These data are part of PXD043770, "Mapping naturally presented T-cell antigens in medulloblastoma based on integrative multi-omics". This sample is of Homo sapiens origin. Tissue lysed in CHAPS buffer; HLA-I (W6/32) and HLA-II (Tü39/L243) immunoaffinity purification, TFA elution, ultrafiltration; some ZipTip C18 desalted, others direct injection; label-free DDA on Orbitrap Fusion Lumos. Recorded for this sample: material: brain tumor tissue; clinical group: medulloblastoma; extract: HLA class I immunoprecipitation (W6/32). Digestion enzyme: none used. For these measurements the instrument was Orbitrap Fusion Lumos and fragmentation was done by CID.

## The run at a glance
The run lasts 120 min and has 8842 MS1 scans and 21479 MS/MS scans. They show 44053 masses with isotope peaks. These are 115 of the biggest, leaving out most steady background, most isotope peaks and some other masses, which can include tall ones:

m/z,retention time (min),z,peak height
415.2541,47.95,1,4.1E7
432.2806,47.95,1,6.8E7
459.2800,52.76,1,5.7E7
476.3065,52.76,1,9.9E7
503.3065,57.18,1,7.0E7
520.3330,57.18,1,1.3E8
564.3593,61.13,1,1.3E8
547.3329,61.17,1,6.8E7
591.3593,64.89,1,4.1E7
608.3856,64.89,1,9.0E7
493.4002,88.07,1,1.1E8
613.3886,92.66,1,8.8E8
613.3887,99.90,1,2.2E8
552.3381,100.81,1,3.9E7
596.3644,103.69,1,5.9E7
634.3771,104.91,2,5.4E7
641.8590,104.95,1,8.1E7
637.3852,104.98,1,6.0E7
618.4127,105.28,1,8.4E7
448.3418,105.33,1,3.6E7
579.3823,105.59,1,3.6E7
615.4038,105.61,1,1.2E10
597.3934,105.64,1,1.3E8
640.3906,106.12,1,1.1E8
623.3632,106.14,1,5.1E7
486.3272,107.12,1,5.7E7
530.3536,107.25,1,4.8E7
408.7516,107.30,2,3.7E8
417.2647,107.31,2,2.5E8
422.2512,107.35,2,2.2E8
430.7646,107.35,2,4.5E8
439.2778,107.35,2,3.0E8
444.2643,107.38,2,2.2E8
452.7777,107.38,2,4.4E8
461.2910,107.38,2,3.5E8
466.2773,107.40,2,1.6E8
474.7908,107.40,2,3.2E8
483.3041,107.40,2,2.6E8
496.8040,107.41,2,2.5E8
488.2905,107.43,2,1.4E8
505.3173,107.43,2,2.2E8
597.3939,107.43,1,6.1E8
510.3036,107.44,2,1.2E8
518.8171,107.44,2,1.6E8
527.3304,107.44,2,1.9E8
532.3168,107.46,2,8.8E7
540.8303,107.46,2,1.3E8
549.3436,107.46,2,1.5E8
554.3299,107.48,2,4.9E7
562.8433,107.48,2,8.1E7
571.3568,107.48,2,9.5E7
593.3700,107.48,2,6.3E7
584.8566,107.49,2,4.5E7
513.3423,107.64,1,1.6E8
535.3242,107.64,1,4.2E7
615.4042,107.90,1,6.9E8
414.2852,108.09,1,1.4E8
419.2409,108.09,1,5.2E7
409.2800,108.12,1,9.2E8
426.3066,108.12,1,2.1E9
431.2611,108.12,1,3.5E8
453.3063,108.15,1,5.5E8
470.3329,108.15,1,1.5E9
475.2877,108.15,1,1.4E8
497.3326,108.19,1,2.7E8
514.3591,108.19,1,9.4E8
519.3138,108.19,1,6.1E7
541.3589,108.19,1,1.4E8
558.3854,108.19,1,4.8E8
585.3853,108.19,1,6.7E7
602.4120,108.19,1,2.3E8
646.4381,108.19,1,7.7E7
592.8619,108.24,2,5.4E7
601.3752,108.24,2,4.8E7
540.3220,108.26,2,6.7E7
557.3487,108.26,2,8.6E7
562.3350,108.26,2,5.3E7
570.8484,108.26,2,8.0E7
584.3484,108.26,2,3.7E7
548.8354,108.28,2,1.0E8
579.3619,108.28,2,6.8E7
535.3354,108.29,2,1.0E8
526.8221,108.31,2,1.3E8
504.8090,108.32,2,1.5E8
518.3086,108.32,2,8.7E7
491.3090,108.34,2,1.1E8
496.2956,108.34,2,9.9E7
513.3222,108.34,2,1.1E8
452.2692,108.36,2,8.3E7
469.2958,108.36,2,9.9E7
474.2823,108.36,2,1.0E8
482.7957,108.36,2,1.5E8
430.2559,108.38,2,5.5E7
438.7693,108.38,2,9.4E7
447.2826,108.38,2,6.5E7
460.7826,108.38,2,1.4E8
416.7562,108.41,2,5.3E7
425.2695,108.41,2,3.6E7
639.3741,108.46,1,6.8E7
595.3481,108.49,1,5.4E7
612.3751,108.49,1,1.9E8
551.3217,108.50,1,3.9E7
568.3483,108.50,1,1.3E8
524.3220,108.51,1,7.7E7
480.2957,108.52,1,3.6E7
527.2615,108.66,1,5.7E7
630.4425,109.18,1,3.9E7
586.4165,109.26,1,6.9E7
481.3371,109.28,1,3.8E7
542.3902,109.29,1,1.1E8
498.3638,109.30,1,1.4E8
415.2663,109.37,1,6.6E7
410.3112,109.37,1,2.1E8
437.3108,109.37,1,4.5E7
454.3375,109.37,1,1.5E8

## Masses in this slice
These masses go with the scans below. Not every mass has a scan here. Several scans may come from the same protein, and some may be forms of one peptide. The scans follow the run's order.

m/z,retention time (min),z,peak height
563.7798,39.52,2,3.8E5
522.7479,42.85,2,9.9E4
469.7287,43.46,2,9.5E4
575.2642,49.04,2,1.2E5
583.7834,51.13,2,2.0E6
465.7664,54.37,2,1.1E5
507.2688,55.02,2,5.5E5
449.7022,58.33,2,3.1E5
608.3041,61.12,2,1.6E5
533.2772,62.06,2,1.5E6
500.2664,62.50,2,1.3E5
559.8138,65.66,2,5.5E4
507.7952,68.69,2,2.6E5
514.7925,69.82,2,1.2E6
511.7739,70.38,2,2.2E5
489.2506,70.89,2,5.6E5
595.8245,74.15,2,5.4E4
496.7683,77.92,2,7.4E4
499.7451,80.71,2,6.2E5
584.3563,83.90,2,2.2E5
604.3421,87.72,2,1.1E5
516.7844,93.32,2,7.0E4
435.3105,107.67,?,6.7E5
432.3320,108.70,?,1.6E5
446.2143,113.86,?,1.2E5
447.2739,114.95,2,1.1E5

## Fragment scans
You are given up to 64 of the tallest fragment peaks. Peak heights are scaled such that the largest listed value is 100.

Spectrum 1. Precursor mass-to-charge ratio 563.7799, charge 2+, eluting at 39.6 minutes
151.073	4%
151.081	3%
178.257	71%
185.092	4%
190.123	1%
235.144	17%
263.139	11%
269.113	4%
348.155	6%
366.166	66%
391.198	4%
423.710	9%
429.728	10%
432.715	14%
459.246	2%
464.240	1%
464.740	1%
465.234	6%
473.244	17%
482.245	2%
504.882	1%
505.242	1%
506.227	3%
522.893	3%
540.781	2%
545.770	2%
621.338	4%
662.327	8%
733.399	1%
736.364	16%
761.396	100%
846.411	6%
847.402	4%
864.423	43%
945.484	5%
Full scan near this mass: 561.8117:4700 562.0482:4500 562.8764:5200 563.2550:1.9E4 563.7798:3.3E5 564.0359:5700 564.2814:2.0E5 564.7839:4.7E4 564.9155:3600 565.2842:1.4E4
Call: YVQDRVPSY
Estimated confidence: high
Other candidates: none close
Fragment matches: 761.396 b6+ | 366.166 y3+ | 864.423 y7+ | 235.144 a2+ | 473.244 b8++ | 736.364 y6+ | 432.715 y7++ | 263.139 b2+ | 429.728 b7++ | 423.710 y7-H2O++ | 662.327 b5+ | 465.234 y4+ | 348.155 y3-H2O+ | 846.411 y7-H2O+ | 945.484 b8+ | 391.198 b3+ | 185.092 int PS | 847.402 y7-NH3+ | 621.338 y5+ | 269.113 y2+ | 506.227 b4+ | 482.245 y8++ | 464.740 b8-H2O++ 13C | 464.240 b8-H2O++ | 733.399 a6+

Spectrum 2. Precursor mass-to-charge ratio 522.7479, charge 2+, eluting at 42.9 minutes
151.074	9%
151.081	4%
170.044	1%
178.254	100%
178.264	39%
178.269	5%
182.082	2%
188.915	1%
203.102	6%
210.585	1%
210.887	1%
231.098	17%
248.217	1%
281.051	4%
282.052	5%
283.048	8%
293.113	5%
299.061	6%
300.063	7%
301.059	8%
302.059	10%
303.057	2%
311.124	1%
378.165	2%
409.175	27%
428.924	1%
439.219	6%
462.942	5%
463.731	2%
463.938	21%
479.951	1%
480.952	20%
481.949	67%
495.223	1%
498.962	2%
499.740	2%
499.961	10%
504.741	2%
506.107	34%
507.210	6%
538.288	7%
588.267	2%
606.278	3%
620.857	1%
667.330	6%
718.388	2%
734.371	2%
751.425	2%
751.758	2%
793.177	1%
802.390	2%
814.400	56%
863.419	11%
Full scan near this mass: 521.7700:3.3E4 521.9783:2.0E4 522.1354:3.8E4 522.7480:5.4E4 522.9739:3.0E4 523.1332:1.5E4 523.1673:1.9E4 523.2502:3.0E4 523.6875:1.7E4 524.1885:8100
Call: TEFEVKEY
Estimated confidence: high
Other candidates: none close
Fragment matches: 814.400 y6+ | 231.098 b2+ | 863.419 b7+ | 538.288 y4+ | 667.330 y5+ | 439.219 y3+ | 203.102 a2+ | 507.210 b4+ | 293.113 y2-H2O+ | 606.278 b5+ | 182.082 y1+ | 588.267 b5-H2O+ | 378.165 b3+ | 734.371 b6+ | 311.124 y2+

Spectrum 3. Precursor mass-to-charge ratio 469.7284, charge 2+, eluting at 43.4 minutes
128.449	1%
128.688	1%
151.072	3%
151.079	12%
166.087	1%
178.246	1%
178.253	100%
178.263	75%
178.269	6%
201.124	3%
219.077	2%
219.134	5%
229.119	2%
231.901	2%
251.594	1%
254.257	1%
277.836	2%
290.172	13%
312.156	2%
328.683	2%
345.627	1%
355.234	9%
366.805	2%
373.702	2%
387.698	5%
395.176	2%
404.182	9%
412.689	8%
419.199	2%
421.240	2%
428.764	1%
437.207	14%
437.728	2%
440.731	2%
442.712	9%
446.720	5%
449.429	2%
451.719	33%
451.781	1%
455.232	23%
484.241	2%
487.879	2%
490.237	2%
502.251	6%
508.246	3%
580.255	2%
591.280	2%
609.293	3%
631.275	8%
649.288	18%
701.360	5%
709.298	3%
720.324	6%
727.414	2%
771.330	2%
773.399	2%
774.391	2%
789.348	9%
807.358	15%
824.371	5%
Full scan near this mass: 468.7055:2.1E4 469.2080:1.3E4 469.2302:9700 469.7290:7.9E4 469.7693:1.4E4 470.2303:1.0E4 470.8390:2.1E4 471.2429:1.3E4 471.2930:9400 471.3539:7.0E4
Call: ETVTAM[+15.9949]ASL
Estimated confidence: high
Other candidates: none close
Fragment matches: 649.288 b6+ | 807.358 b8+ | 437.207 y4+ | 290.172 y3+ | 789.348 b8-H2O+ | 631.275 b6-H2O+ | 502.251 b5+ | 720.324 b7+ | 219.134 y2+ | 201.124 y2-H2O+ | 609.293 y6+ | 508.246 y5+ | 484.241 b5-H2O+ | 312.156 b3-H2O+ | 591.280 y6-H2O+ | 437.728 p-CH4SO++ | 490.237 y5-H2O+ | 419.199 y4-H2O+

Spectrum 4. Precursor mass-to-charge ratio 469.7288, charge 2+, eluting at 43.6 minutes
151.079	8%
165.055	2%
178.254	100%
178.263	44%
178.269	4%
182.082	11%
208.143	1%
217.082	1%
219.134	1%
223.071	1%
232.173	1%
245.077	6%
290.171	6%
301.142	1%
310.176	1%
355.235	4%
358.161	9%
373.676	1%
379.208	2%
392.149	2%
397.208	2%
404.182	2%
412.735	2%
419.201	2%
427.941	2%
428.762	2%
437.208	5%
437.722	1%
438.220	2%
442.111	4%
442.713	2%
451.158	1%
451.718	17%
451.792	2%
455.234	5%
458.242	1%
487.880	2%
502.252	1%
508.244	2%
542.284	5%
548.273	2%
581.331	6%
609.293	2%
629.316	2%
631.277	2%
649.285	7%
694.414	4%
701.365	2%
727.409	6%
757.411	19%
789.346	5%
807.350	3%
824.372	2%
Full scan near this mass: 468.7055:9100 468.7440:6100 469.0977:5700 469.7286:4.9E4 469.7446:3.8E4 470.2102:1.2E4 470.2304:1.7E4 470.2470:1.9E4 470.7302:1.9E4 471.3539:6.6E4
Same precursor as scan 3 and at about the same time. Recurring here: scan 3's b5+, b6+, b8+, y2+, y3+, y4+, y5+ and y6+.
Call: ETVTAM[+15.9949]ASL
Estimated confidence: fairly high
Other candidates: none close
Fragment matches: 649.285 b6+ | 290.171 y3+ | 437.208 y4+ | 789.346 b8-H2O+ | 807.350 b8+ | 631.277 b6-H2O+ | 508.244 y5+ | 609.293 y6+ | 419.201 y4-H2O+ | 502.252 b5+ | 219.134 y2+
Looks chimeric with: DELLASKY (2+), giving 182.082 y1+ | 245.077 b2+ | 310.176 y2+ | 358.161 b3+ | 397.208 y3+ | 542.284 b5+ | 581.331 y5+ | 629.316 b6+ | 694.414 y6+ | 757.411 b7+

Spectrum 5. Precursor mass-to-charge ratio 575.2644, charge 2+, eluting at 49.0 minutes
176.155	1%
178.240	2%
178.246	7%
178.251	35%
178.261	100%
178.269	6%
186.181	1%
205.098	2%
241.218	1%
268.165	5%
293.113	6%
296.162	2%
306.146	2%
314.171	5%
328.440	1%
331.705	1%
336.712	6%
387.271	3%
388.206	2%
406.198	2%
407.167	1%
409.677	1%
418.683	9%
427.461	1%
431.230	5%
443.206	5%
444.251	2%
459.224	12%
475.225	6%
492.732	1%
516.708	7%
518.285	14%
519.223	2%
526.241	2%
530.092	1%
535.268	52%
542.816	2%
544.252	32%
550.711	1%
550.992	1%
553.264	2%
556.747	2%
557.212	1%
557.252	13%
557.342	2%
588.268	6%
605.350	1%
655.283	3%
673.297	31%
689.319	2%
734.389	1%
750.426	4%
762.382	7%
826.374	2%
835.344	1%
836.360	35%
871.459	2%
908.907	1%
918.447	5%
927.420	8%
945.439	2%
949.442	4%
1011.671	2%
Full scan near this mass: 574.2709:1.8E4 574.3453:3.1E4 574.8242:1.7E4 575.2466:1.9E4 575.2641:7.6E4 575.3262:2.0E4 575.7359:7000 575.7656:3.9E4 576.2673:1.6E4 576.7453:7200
Call: EAIYETHTW
Estimated confidence: high
Other candidates: none close
Fragment matches: 836.360 y6+ | 544.252 y4+ | 673.297 y5+ | 459.224 b4-H2O+ | 418.683 y6++ | 927.420 b8-H2O+ | 475.225 y7++ | 588.268 b5-H2O+ | 443.206 y3+ | 314.171 b3+ | 949.442 y7+ | 655.283 y5-H2O+ | 826.374 b7-H2O+ | 689.319 b6-H2O+ | 296.162 b3-H2O+ | 306.146 y2+ | 945.439 b8+ | 526.241 y4-H2O+ | 205.098 y1+ | 406.198 int IYE | 409.677 y6-H2O++

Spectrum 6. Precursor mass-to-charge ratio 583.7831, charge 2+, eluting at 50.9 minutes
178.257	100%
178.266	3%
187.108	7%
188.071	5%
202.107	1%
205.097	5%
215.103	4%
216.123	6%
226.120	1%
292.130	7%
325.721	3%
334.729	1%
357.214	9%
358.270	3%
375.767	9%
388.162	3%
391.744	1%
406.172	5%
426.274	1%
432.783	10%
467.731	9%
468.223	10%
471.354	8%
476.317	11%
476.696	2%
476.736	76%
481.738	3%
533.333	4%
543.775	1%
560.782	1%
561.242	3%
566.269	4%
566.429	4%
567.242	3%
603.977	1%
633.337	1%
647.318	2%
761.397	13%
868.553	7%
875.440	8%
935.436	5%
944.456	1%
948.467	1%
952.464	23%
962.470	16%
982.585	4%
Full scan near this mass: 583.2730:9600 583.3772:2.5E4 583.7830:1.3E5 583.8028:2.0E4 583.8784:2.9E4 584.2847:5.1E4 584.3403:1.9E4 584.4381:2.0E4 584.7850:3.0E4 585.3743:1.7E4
Call: DVPAHLQNSW
Estimated confidence: high
Other candidates: none close
Fragment matches: 476.736 y8++ | 952.464 y8+ | 962.470 b9+ | 761.397 b7+ | 468.223 y8-NH3++ | 467.731 y8-H2O++ | 875.440 b8+ | 187.108 a2+ | 292.130 y2+ | 205.097 y1+ | 935.436 y8-NH3+ | 406.172 y3+ | 215.103 b2+ | 481.738 b9++ | 388.162 y3-H2O+ | 647.318 y5+ | 633.337 b6+ | 944.456 b9-H2O+

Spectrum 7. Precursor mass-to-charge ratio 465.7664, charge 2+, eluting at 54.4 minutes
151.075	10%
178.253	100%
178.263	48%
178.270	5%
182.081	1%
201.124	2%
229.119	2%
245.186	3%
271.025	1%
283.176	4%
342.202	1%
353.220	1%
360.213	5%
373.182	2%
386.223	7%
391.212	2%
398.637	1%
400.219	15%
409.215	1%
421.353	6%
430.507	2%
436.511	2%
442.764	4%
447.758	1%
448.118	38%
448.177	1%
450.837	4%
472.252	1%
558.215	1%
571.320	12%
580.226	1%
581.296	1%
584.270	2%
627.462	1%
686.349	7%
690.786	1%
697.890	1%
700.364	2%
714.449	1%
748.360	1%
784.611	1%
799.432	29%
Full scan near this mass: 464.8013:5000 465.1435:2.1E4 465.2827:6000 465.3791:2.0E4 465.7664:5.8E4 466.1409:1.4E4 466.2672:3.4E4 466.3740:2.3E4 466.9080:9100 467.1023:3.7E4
Call: SERVVDLL
Estimated confidence: high
Other candidates: none close
Fragment matches: 799.432 b7+ | 400.219 b7++ | 571.320 b5+ | 686.349 b6+ | 360.213 y3+ | 245.186 y2+ | 391.212 b7-H2O++ | 373.182 b3+ | 472.252 b4+ | 714.449 y6+ | 342.202 y3-H2O+

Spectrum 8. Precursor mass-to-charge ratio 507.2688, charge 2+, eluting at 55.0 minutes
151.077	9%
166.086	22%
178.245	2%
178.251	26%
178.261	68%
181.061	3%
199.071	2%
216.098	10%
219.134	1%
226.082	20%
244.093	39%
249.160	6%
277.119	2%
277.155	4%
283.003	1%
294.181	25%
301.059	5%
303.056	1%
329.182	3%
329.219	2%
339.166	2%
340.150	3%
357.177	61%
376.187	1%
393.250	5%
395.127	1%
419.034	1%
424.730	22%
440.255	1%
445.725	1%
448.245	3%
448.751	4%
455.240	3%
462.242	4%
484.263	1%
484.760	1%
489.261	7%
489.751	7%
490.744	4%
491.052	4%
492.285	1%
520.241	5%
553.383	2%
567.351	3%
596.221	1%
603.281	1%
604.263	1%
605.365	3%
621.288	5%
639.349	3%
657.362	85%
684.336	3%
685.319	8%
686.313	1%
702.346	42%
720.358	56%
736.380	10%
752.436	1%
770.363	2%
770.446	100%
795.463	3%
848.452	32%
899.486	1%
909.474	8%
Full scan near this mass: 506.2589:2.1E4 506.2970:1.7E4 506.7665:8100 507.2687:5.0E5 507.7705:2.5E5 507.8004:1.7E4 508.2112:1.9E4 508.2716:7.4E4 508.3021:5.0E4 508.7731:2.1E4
Call: NEIYTVKF
Estimated confidence: high
Other candidates: none close
Fragment matches: 770.446 y6+ | 657.362 y5+ | 357.177 b3+ | 720.358 b6+ | 702.346 b6-H2O+ | 244.093 b2+ | 848.452 b7+ | 294.181 y2+ | 166.086 y1+ | 424.730 b7++ | 226.082 b2-H2O+ | 216.098 a2+ | 393.250 y3+ | 621.288 b5+ | 520.241 b4+ | 277.155 y2-NH3+ | 340.150 b3-NH3+ | 639.349 y5-H2O+ | 329.182 y5++ | 329.219 int TVK | 339.166 b3-H2O+ | 752.436 y6-H2O+ | 604.263 b5-NH3+ | 899.486 y7+ | 603.281 b5-H2O+ | 492.285 int YTVK

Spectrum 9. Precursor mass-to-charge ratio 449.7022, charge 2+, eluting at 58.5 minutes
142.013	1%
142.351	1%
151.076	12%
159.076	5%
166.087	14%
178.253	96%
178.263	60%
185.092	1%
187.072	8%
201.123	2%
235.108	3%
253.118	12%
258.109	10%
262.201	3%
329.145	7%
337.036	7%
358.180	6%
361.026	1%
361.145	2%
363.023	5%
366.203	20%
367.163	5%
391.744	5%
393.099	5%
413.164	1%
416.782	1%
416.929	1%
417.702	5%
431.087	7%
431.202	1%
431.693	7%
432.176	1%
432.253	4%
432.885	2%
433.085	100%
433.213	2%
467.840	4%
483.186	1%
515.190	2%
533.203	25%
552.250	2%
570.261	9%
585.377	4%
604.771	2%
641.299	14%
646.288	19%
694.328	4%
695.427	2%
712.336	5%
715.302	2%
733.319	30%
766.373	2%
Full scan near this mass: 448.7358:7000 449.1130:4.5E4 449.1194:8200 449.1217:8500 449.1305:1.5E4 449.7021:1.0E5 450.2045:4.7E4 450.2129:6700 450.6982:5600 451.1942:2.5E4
Call: DAAAGM[+15.9949]LSF
Estimated confidence: high
Other candidates: none close
Fragment matches: 733.319 b8+ | 533.203 b6+ | 366.203 y3+ | 646.288 b7+ | 166.087 y1+ | 641.299 y6+ | 253.118 y2+ | 258.109 b3+ | 570.261 y5+ | 187.072 b2+ | 329.145 b4+ | 417.702 p-CH4SO++ | 712.336 y7+ | 159.076 a2+ | 694.328 y7-H2O+ | 235.108 y2-H2O+ | 715.302 b8-H2O+ | 515.190 b6-H2O+ | 552.250 y5-H2O+

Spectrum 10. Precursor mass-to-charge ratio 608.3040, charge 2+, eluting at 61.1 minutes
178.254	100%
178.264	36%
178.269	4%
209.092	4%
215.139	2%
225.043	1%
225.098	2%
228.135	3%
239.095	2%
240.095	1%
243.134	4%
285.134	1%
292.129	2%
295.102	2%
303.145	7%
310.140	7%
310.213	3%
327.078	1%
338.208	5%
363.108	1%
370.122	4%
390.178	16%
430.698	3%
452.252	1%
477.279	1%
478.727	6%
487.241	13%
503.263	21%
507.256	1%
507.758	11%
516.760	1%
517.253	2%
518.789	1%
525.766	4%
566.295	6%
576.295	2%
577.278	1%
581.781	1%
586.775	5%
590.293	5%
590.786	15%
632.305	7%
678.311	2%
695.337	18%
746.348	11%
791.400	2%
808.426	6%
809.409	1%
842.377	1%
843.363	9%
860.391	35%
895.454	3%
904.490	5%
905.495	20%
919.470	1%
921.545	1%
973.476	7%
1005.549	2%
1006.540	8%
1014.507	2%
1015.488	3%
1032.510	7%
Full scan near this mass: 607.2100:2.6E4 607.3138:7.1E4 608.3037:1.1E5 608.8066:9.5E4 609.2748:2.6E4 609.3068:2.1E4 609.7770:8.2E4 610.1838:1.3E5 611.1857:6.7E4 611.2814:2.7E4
Call: ELINNELSHF
Estimated confidence: high
Other candidates: none close
Fragment matches: 860.391 y7+ | 503.263 y4+ | 695.337 b6-H2O+ | 390.178 y3+ | 487.241 y8++ | 746.348 y6+ | 843.363 y7-NH3+ | 632.305 y5+ | 1032.510 b9-H2O+ | 973.476 y8+ | 303.145 y2+ | 566.295 b5-H2O+ | 478.727 y8-NH3++ | 808.426 b7-H2O+ | 338.208 b3-H2O+ | 525.766 b9++ | 243.134 b2+ | 895.454 b8-H2O+ | 430.698 y7++ | 228.135 int IN | 517.253 b9-NH3++ | 225.098 int SH | 215.139 a2+ | 452.252 b4-H2O+ | 809.409 b7-NH3+ | 842.377 y7-H2O+ | 516.760 b9-H2O++ | 285.134 y2-H2O+

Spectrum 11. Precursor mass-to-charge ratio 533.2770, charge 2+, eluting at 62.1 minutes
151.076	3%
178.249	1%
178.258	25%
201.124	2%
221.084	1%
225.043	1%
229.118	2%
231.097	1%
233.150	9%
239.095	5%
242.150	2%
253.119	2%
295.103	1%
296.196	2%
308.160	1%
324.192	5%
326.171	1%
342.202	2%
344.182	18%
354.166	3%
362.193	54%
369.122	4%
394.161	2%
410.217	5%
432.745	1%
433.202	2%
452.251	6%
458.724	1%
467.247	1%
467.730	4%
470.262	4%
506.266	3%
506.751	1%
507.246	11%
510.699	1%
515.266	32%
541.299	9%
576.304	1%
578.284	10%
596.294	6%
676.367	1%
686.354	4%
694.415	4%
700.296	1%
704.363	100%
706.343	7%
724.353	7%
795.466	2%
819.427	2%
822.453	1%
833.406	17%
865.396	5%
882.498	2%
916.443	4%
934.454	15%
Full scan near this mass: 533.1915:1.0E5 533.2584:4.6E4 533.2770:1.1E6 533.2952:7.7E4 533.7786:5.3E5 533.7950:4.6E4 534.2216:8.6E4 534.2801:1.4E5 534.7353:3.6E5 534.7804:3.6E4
Call: EVIQAYETL
Estimated confidence: high
Other candidates: none close
Fragment matches: 704.363 b6+ | 362.193 y3+ | 344.182 y3-H2O+ | 833.406 b7+ | 934.454 b8+ | 507.246 y4-H2O+ | 578.284 y5-H2O+ | 541.299 b5+ | 233.150 y2+ | 706.343 y6-H2O+ | 724.353 y6+ | 452.251 b4-H2O+ | 596.294 y5+ | 324.192 b3-H2O+ | 916.443 b8-H2O+ | 470.262 b4+ | 686.354 b6-H2O+ | 342.202 b3+ | 242.150 int IQ | 819.427 y7-H2O+ | 229.118 b2+ | 201.124 a2+ | 394.161 int YET | 676.367 a6+ | 231.097 int ET

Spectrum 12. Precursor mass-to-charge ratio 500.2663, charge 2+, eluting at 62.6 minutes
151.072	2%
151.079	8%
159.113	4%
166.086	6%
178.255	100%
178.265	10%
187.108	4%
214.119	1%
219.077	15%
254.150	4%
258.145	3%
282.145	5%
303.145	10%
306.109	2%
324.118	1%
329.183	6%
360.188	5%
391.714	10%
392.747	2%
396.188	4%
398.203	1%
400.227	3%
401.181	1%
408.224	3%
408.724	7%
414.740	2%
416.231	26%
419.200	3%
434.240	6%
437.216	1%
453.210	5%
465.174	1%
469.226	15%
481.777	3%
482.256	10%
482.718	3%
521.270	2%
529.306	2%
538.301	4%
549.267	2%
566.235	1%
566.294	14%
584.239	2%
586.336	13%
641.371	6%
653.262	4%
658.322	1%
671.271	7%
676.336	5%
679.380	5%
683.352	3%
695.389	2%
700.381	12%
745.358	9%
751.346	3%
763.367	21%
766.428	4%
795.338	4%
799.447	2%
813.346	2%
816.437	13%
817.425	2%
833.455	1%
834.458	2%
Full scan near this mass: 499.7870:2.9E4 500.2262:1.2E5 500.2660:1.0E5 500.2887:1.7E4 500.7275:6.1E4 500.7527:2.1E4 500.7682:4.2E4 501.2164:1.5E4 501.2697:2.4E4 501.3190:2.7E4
Call: EAVNGILHF
Estimated confidence: high
Other candidates: none close
Fragment matches: 416.231 y3+ | 566.294 b6-H2O+ | 816.437 b8-H2O+ | 586.336 y5+ | 700.381 y6+ | 303.145 y2+ | 391.714 y7-NH3++ | 408.724 b8-H2O++ | 166.086 y1+ | 282.145 b3-H2O+ | 679.380 b7-H2O+ | 453.210 b5-H2O+ | 396.188 b4-H2O+ | 400.227 y7++ | 683.352 y6-NH3+ | 817.425 b8-NH3+ | 799.447 y7+ | 834.458 b8+

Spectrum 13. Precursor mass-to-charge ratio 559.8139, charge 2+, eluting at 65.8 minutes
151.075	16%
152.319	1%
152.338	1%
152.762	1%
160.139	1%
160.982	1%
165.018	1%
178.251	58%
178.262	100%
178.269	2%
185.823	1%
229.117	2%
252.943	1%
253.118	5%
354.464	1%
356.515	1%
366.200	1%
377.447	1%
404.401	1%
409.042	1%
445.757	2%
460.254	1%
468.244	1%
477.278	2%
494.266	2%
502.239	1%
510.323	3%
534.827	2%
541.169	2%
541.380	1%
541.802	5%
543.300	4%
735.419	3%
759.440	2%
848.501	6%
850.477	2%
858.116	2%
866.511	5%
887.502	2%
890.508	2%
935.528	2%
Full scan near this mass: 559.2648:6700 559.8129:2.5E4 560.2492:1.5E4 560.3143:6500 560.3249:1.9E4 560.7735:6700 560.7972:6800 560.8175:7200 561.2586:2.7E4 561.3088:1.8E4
Call: EVPRASLLSF
Estimated confidence: medium
Other candidates: none close
Fragment matches: 848.501 b8-H2O+ | 253.118 y2+ | 866.511 b8+ | 735.419 b7-H2O+ | 890.508 y8+ | 935.528 b9-H2O+ | 229.117 b2+ | 445.757 y8++ | 477.278 b9++ | 366.200 y3+

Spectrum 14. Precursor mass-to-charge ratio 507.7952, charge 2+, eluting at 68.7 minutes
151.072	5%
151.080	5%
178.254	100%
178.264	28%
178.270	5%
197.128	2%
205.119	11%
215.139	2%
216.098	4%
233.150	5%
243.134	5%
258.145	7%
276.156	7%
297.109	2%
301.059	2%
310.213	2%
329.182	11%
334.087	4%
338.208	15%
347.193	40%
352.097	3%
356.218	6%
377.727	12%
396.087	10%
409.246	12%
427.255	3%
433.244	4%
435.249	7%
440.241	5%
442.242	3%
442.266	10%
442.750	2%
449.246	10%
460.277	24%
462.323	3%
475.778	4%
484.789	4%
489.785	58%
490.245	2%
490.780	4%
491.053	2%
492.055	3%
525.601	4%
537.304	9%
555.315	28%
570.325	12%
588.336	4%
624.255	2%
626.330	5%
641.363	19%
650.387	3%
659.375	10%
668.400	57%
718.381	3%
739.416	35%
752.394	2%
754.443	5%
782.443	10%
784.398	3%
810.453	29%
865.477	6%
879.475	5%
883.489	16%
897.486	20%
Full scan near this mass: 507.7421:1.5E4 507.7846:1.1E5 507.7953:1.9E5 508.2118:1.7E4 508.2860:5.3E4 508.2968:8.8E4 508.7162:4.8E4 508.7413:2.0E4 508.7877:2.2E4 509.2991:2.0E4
Call: EIIAQINTL
Estimated confidence: high
Other candidates: none close
Fragment matches: 668.400 b6+ | 347.193 y3+ | 555.315 b5+ | 460.277 y4+ | 641.363 y6-H2O+ | 883.489 b8+ | 338.208 b3-H2O+ | 570.325 y5-H2O+ | 409.246 b4-H2O+ | 329.182 y3-H2O+ | 659.375 y6+ | 442.266 y4-H2O+ | 782.443 b7+ | 537.304 b5-H2O+ | 356.218 b3+ | 865.477 b8-H2O+ | 754.443 y7-H2O+ | 243.134 b2+ | 233.150 y2+ | 588.336 y5+ | 216.098 int NT | 650.387 b6-H2O+ | 427.255 b4+ | 215.139 a2+

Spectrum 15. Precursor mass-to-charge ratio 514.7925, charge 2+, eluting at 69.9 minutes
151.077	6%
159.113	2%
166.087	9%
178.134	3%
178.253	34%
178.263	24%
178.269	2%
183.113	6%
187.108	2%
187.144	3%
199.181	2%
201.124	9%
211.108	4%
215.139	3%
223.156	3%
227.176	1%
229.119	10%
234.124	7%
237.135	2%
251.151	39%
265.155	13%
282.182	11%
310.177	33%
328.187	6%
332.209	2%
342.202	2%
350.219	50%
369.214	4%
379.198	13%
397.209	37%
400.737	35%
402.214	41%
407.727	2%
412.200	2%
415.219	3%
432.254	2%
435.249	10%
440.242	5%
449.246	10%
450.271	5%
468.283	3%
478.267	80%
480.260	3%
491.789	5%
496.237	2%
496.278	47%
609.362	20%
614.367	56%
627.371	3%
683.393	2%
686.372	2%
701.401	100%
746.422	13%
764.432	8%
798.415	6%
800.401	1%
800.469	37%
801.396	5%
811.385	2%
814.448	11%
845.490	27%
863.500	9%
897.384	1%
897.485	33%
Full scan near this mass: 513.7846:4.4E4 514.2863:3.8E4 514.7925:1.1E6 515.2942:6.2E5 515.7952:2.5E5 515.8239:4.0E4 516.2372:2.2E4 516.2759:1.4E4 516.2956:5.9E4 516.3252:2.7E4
Call: EVVSVLHVF
Estimated confidence: high
Other candidates: none close
Fragment matches: 701.401 y6+ | 614.367 y5+ | 350.219 int VLH | 496.278 b5-H2O+ | 402.214 y3+ | 251.151 int LH | 397.209 b4-H2O+ | 800.469 y7+ | 400.737 y7++ | 310.177 b3-H2O+ | 845.490 b8-H2O+ | 609.362 b6-H2O+ | 746.422 b7-H2O+ | 265.155 y2+ | 229.119 b2+ | 863.500 b8+ | 166.087 y1+ | 201.124 a2+ | 764.432 b7+ | 328.187 b3+ | 450.271 y8++ | 211.108 b2-H2O+ | 627.371 b6+ | 415.219 b4+ | 223.156 int LH-CO | 432.254 b8++ | 683.393 y6-H2O+ | 159.113 int VS-CO | 187.108 int VS | 237.135 int HV

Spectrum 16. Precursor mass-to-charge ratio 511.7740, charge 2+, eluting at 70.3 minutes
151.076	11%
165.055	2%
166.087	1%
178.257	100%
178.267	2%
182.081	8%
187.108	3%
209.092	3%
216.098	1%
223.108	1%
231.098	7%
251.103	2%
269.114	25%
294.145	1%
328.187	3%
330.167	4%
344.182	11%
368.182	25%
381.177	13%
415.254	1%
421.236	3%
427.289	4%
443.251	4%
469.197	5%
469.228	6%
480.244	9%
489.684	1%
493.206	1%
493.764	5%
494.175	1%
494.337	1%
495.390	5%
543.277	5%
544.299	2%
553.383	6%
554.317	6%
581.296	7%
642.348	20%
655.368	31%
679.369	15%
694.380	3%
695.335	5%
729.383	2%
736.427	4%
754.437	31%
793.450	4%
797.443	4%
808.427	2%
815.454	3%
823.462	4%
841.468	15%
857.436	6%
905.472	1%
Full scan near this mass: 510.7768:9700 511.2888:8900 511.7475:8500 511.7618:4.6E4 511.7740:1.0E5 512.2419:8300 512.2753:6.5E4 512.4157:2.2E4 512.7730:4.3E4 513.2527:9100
Call: TELPLTVSY
Estimated confidence: high
Other candidates: none close
Fragment matches: 754.437 b7+ | 655.368 b6+ | 269.114 y2+ | 368.182 y3+ | 841.468 b8+ | 679.369 y6+ | 344.182 b3+ | 182.081 y1+ | 231.098 b2+ | 554.317 b5+ | 469.228 y4+ | 823.462 b8-H2O+ | 736.427 b7-H2O+ | 187.108 int VS | 251.103 y2-H2O+

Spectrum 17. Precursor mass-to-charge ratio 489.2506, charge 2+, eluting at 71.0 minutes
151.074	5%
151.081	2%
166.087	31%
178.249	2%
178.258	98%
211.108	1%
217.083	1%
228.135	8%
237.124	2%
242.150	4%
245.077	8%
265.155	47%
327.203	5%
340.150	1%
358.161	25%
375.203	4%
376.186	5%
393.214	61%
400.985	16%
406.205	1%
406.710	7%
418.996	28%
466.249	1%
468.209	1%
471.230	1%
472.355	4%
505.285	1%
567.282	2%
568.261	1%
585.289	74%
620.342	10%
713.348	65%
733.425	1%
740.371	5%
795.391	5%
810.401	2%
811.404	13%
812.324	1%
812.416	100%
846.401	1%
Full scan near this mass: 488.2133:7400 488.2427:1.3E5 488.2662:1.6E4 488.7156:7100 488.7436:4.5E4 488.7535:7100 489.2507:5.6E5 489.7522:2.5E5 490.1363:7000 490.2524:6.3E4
Call: DEIQVQVF
Estimated confidence: high
Other candidates: none close
Fragment matches: 812.416 b7+ | 585.289 b5+ | 713.348 b6+ | 393.214 y3+ | 265.155 y2+ | 166.087 y1+ | 358.161 b3+ | 620.342 y5+ | 228.135 int QV | 245.077 b2+ | 327.203 int VQV | 795.391 b7-NH3+ | 376.186 y3-NH3+ | 242.150 int IQ | 375.203 y3-H2O+ | 567.282 b5-H2O+ | 733.425 y6+ | 217.083 a2+ | 468.209 b4-H2O+ | 340.150 b3-H2O+ | 568.261 b5-NH3+

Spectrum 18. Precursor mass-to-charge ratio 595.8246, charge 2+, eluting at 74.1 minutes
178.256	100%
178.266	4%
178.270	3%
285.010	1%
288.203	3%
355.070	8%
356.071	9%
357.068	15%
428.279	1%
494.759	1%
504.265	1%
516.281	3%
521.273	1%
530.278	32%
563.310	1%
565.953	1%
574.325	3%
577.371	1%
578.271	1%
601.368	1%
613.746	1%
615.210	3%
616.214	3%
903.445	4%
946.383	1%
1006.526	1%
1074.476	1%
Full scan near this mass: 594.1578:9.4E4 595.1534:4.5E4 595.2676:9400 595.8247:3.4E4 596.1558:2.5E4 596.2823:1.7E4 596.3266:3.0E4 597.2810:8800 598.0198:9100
Call: ALFEEELARL
Estimated confidence: fairly high
Other candidates: none close
Fragment matches: 530.278 b9++ | 903.445 b8+ | 288.203 y2+ | 521.273 b9-H2O++ | 1006.526 y8+ | 494.759 y8-H2O++ | 601.368 y5+

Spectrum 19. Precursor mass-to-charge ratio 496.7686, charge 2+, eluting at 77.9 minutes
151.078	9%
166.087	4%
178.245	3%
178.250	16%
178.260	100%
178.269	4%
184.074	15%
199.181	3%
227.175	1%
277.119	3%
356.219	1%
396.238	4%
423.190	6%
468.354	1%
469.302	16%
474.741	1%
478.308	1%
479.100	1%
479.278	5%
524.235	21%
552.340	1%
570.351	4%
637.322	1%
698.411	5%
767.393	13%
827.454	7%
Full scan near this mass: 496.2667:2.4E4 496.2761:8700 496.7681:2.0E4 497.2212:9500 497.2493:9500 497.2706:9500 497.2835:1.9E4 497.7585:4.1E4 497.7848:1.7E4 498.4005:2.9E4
Call: LELLTQEF
Estimated confidence: high
Other candidates: none close
Fragment matches: 524.235 y4+ | 469.302 b4+ | 827.454 b7+ | 423.190 y3+ | 698.411 b6+ | 570.351 b5+ | 166.087 y1+ | 277.119 y2-H2O+ | 552.340 b5-H2O+ | 356.219 b3+ | 637.322 y5+

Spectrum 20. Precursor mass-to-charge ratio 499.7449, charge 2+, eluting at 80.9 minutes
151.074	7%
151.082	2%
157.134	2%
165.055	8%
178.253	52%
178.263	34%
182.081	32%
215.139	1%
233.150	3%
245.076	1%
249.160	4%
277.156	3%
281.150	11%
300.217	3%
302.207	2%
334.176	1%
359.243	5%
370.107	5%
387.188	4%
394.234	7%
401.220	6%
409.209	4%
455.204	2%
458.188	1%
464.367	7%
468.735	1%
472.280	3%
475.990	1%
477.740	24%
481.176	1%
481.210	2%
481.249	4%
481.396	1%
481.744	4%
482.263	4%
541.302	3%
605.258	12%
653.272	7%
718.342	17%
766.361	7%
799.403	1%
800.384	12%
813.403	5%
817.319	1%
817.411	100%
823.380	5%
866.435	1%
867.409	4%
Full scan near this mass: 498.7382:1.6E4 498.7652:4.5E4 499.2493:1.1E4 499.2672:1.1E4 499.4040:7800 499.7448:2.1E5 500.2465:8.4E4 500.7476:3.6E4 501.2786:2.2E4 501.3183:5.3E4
Call: DEVNFLVY
Estimated confidence: high
Other candidates: none close
Fragment matches: 817.411 b7+ | 182.081 y1+ | 718.342 b6+ | 605.258 b5+ | 800.384 b7-NH3+ | 281.150 y2+ | 394.234 y3+ | 541.302 y4+ | 799.403 b7-H2O+ | 458.188 b4+ | 866.435 y7-NH3+ | 245.076 b2+

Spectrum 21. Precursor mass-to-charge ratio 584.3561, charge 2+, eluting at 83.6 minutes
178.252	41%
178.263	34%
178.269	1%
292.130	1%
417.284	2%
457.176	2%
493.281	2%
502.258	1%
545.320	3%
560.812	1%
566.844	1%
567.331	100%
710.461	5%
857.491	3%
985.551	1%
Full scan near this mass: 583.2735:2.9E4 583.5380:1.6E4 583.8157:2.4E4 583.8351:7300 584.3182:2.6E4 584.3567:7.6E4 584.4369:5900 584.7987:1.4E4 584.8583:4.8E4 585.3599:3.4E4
Call: none found

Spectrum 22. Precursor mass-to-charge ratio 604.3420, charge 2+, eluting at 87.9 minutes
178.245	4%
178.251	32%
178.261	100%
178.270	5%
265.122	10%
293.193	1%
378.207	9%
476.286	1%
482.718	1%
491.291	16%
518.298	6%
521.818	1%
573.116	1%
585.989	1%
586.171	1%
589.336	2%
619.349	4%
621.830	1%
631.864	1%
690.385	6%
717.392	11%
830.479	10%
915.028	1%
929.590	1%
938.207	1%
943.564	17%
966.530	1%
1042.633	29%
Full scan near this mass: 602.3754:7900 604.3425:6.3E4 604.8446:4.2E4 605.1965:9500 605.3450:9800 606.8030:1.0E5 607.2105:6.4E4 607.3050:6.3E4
Call: [+42.0106]-AKYLAQIIVM[+15.9949]
Estimated confidence: high
Other candidates: none close
Fragment matches: 1042.633 b9+ | 943.564 b8+ | 491.291 y4+ | 717.392 b6+ | 265.122 y2+ | 830.479 b7+ | 378.207 y3+ | 518.298 b4+ | 690.385 y6+ | 619.349 y5+ | 589.336 b5+ | 966.530 y8+ | 521.818 b9++ | 476.286 int KYLA

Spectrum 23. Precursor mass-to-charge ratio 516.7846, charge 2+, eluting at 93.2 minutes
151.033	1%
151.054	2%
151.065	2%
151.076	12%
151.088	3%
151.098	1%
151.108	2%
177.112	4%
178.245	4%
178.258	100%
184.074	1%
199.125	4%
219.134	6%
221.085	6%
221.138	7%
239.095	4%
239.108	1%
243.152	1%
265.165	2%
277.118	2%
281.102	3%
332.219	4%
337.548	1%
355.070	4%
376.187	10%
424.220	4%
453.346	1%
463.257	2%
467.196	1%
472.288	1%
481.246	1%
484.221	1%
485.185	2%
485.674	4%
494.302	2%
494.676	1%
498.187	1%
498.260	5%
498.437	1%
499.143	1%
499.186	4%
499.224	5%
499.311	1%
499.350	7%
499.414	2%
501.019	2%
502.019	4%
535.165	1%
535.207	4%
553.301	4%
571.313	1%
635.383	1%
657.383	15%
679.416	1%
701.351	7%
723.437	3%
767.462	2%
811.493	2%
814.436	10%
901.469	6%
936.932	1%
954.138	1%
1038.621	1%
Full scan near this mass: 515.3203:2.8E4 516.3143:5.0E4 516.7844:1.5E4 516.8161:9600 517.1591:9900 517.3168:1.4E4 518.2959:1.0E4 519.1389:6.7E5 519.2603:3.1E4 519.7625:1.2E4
Call: FEVPLDISL
Estimated confidence: high
Other candidates: none close
Fragment matches: 657.383 y6+ | 814.436 b7+ | 376.187 b3+ | 701.351 b6+ | 219.134 y2+ | 901.469 b8+ | 332.219 y3+ | 277.118 b2+

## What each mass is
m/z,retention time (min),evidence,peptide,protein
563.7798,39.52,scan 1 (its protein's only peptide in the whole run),YVQDRVPSY,MARCHF7 (rests on one peptide)
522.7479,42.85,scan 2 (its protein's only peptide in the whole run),TEFEVKEY,C3 (rests on one peptide)
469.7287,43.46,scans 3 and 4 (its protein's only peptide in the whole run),ETVTAM[+15.9949]ASL,HDAC4 (rests on one peptide)
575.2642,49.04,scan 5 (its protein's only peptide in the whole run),EAIYETHTW,FUCA2 (rests on one peptide)
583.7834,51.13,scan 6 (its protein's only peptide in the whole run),DVPAHLQNSW,CCDC47 (rests on one peptide)
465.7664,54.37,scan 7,SERVVDLL,SYMPK
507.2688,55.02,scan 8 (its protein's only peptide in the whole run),NEIYTVKF,RNMT (rests on one peptide)
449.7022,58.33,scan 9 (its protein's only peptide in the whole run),DAAAGM[+15.9949]LSF,ARPC1B (rests on one peptide)
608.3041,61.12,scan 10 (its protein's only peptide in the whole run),ELINNELSHF,S100B (rests on one peptide)
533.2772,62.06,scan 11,EVIQAYETL,SYMPK
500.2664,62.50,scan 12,EAVNGILHF,STAB1
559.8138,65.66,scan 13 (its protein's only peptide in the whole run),EVPRASLLSF (uncertain),"PAXBP1, if the peptide is right (rests on one peptide)"
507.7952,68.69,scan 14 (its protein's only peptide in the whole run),EIIAQINTL,INPP4A (rests on one peptide)
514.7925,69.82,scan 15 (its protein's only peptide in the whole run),EVVSVLHVF,C7orf25 (rests on one peptide)
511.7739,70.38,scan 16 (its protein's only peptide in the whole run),TELPLTVSY,CLPTM1L (rests on one peptide)
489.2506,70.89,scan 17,DEIQVQVF,NUP210
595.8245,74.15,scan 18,ALFEEELARL,STAB1
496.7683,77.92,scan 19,LELLTQEF,AARS1
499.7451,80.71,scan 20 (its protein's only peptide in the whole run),DEVNFLVY,TBL1Y (or a close relative) (rests on one peptide)
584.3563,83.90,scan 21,unknown,-
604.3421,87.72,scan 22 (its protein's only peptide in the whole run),[+42.0106]-AKYLAQIIVM[+15.9949],PAM16 (rests on one peptide)
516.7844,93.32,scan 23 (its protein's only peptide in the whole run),FEVPLDISL,GSAP (rests on one peptide)
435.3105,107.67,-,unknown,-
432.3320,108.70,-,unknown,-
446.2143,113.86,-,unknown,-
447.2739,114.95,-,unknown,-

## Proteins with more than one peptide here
- Scans 7 and 11: 2 peptides of Symplekin (SYMPK, Q92797). These scans cover residues 33-40 and 273-281 of its 1274 residues.
- Scans 12 and 18: 2 peptides of Stabilin-1 (STAB1, Q9NY15). These scans cover residues 1060-1069 and 1695-1703 of its 2570 residues.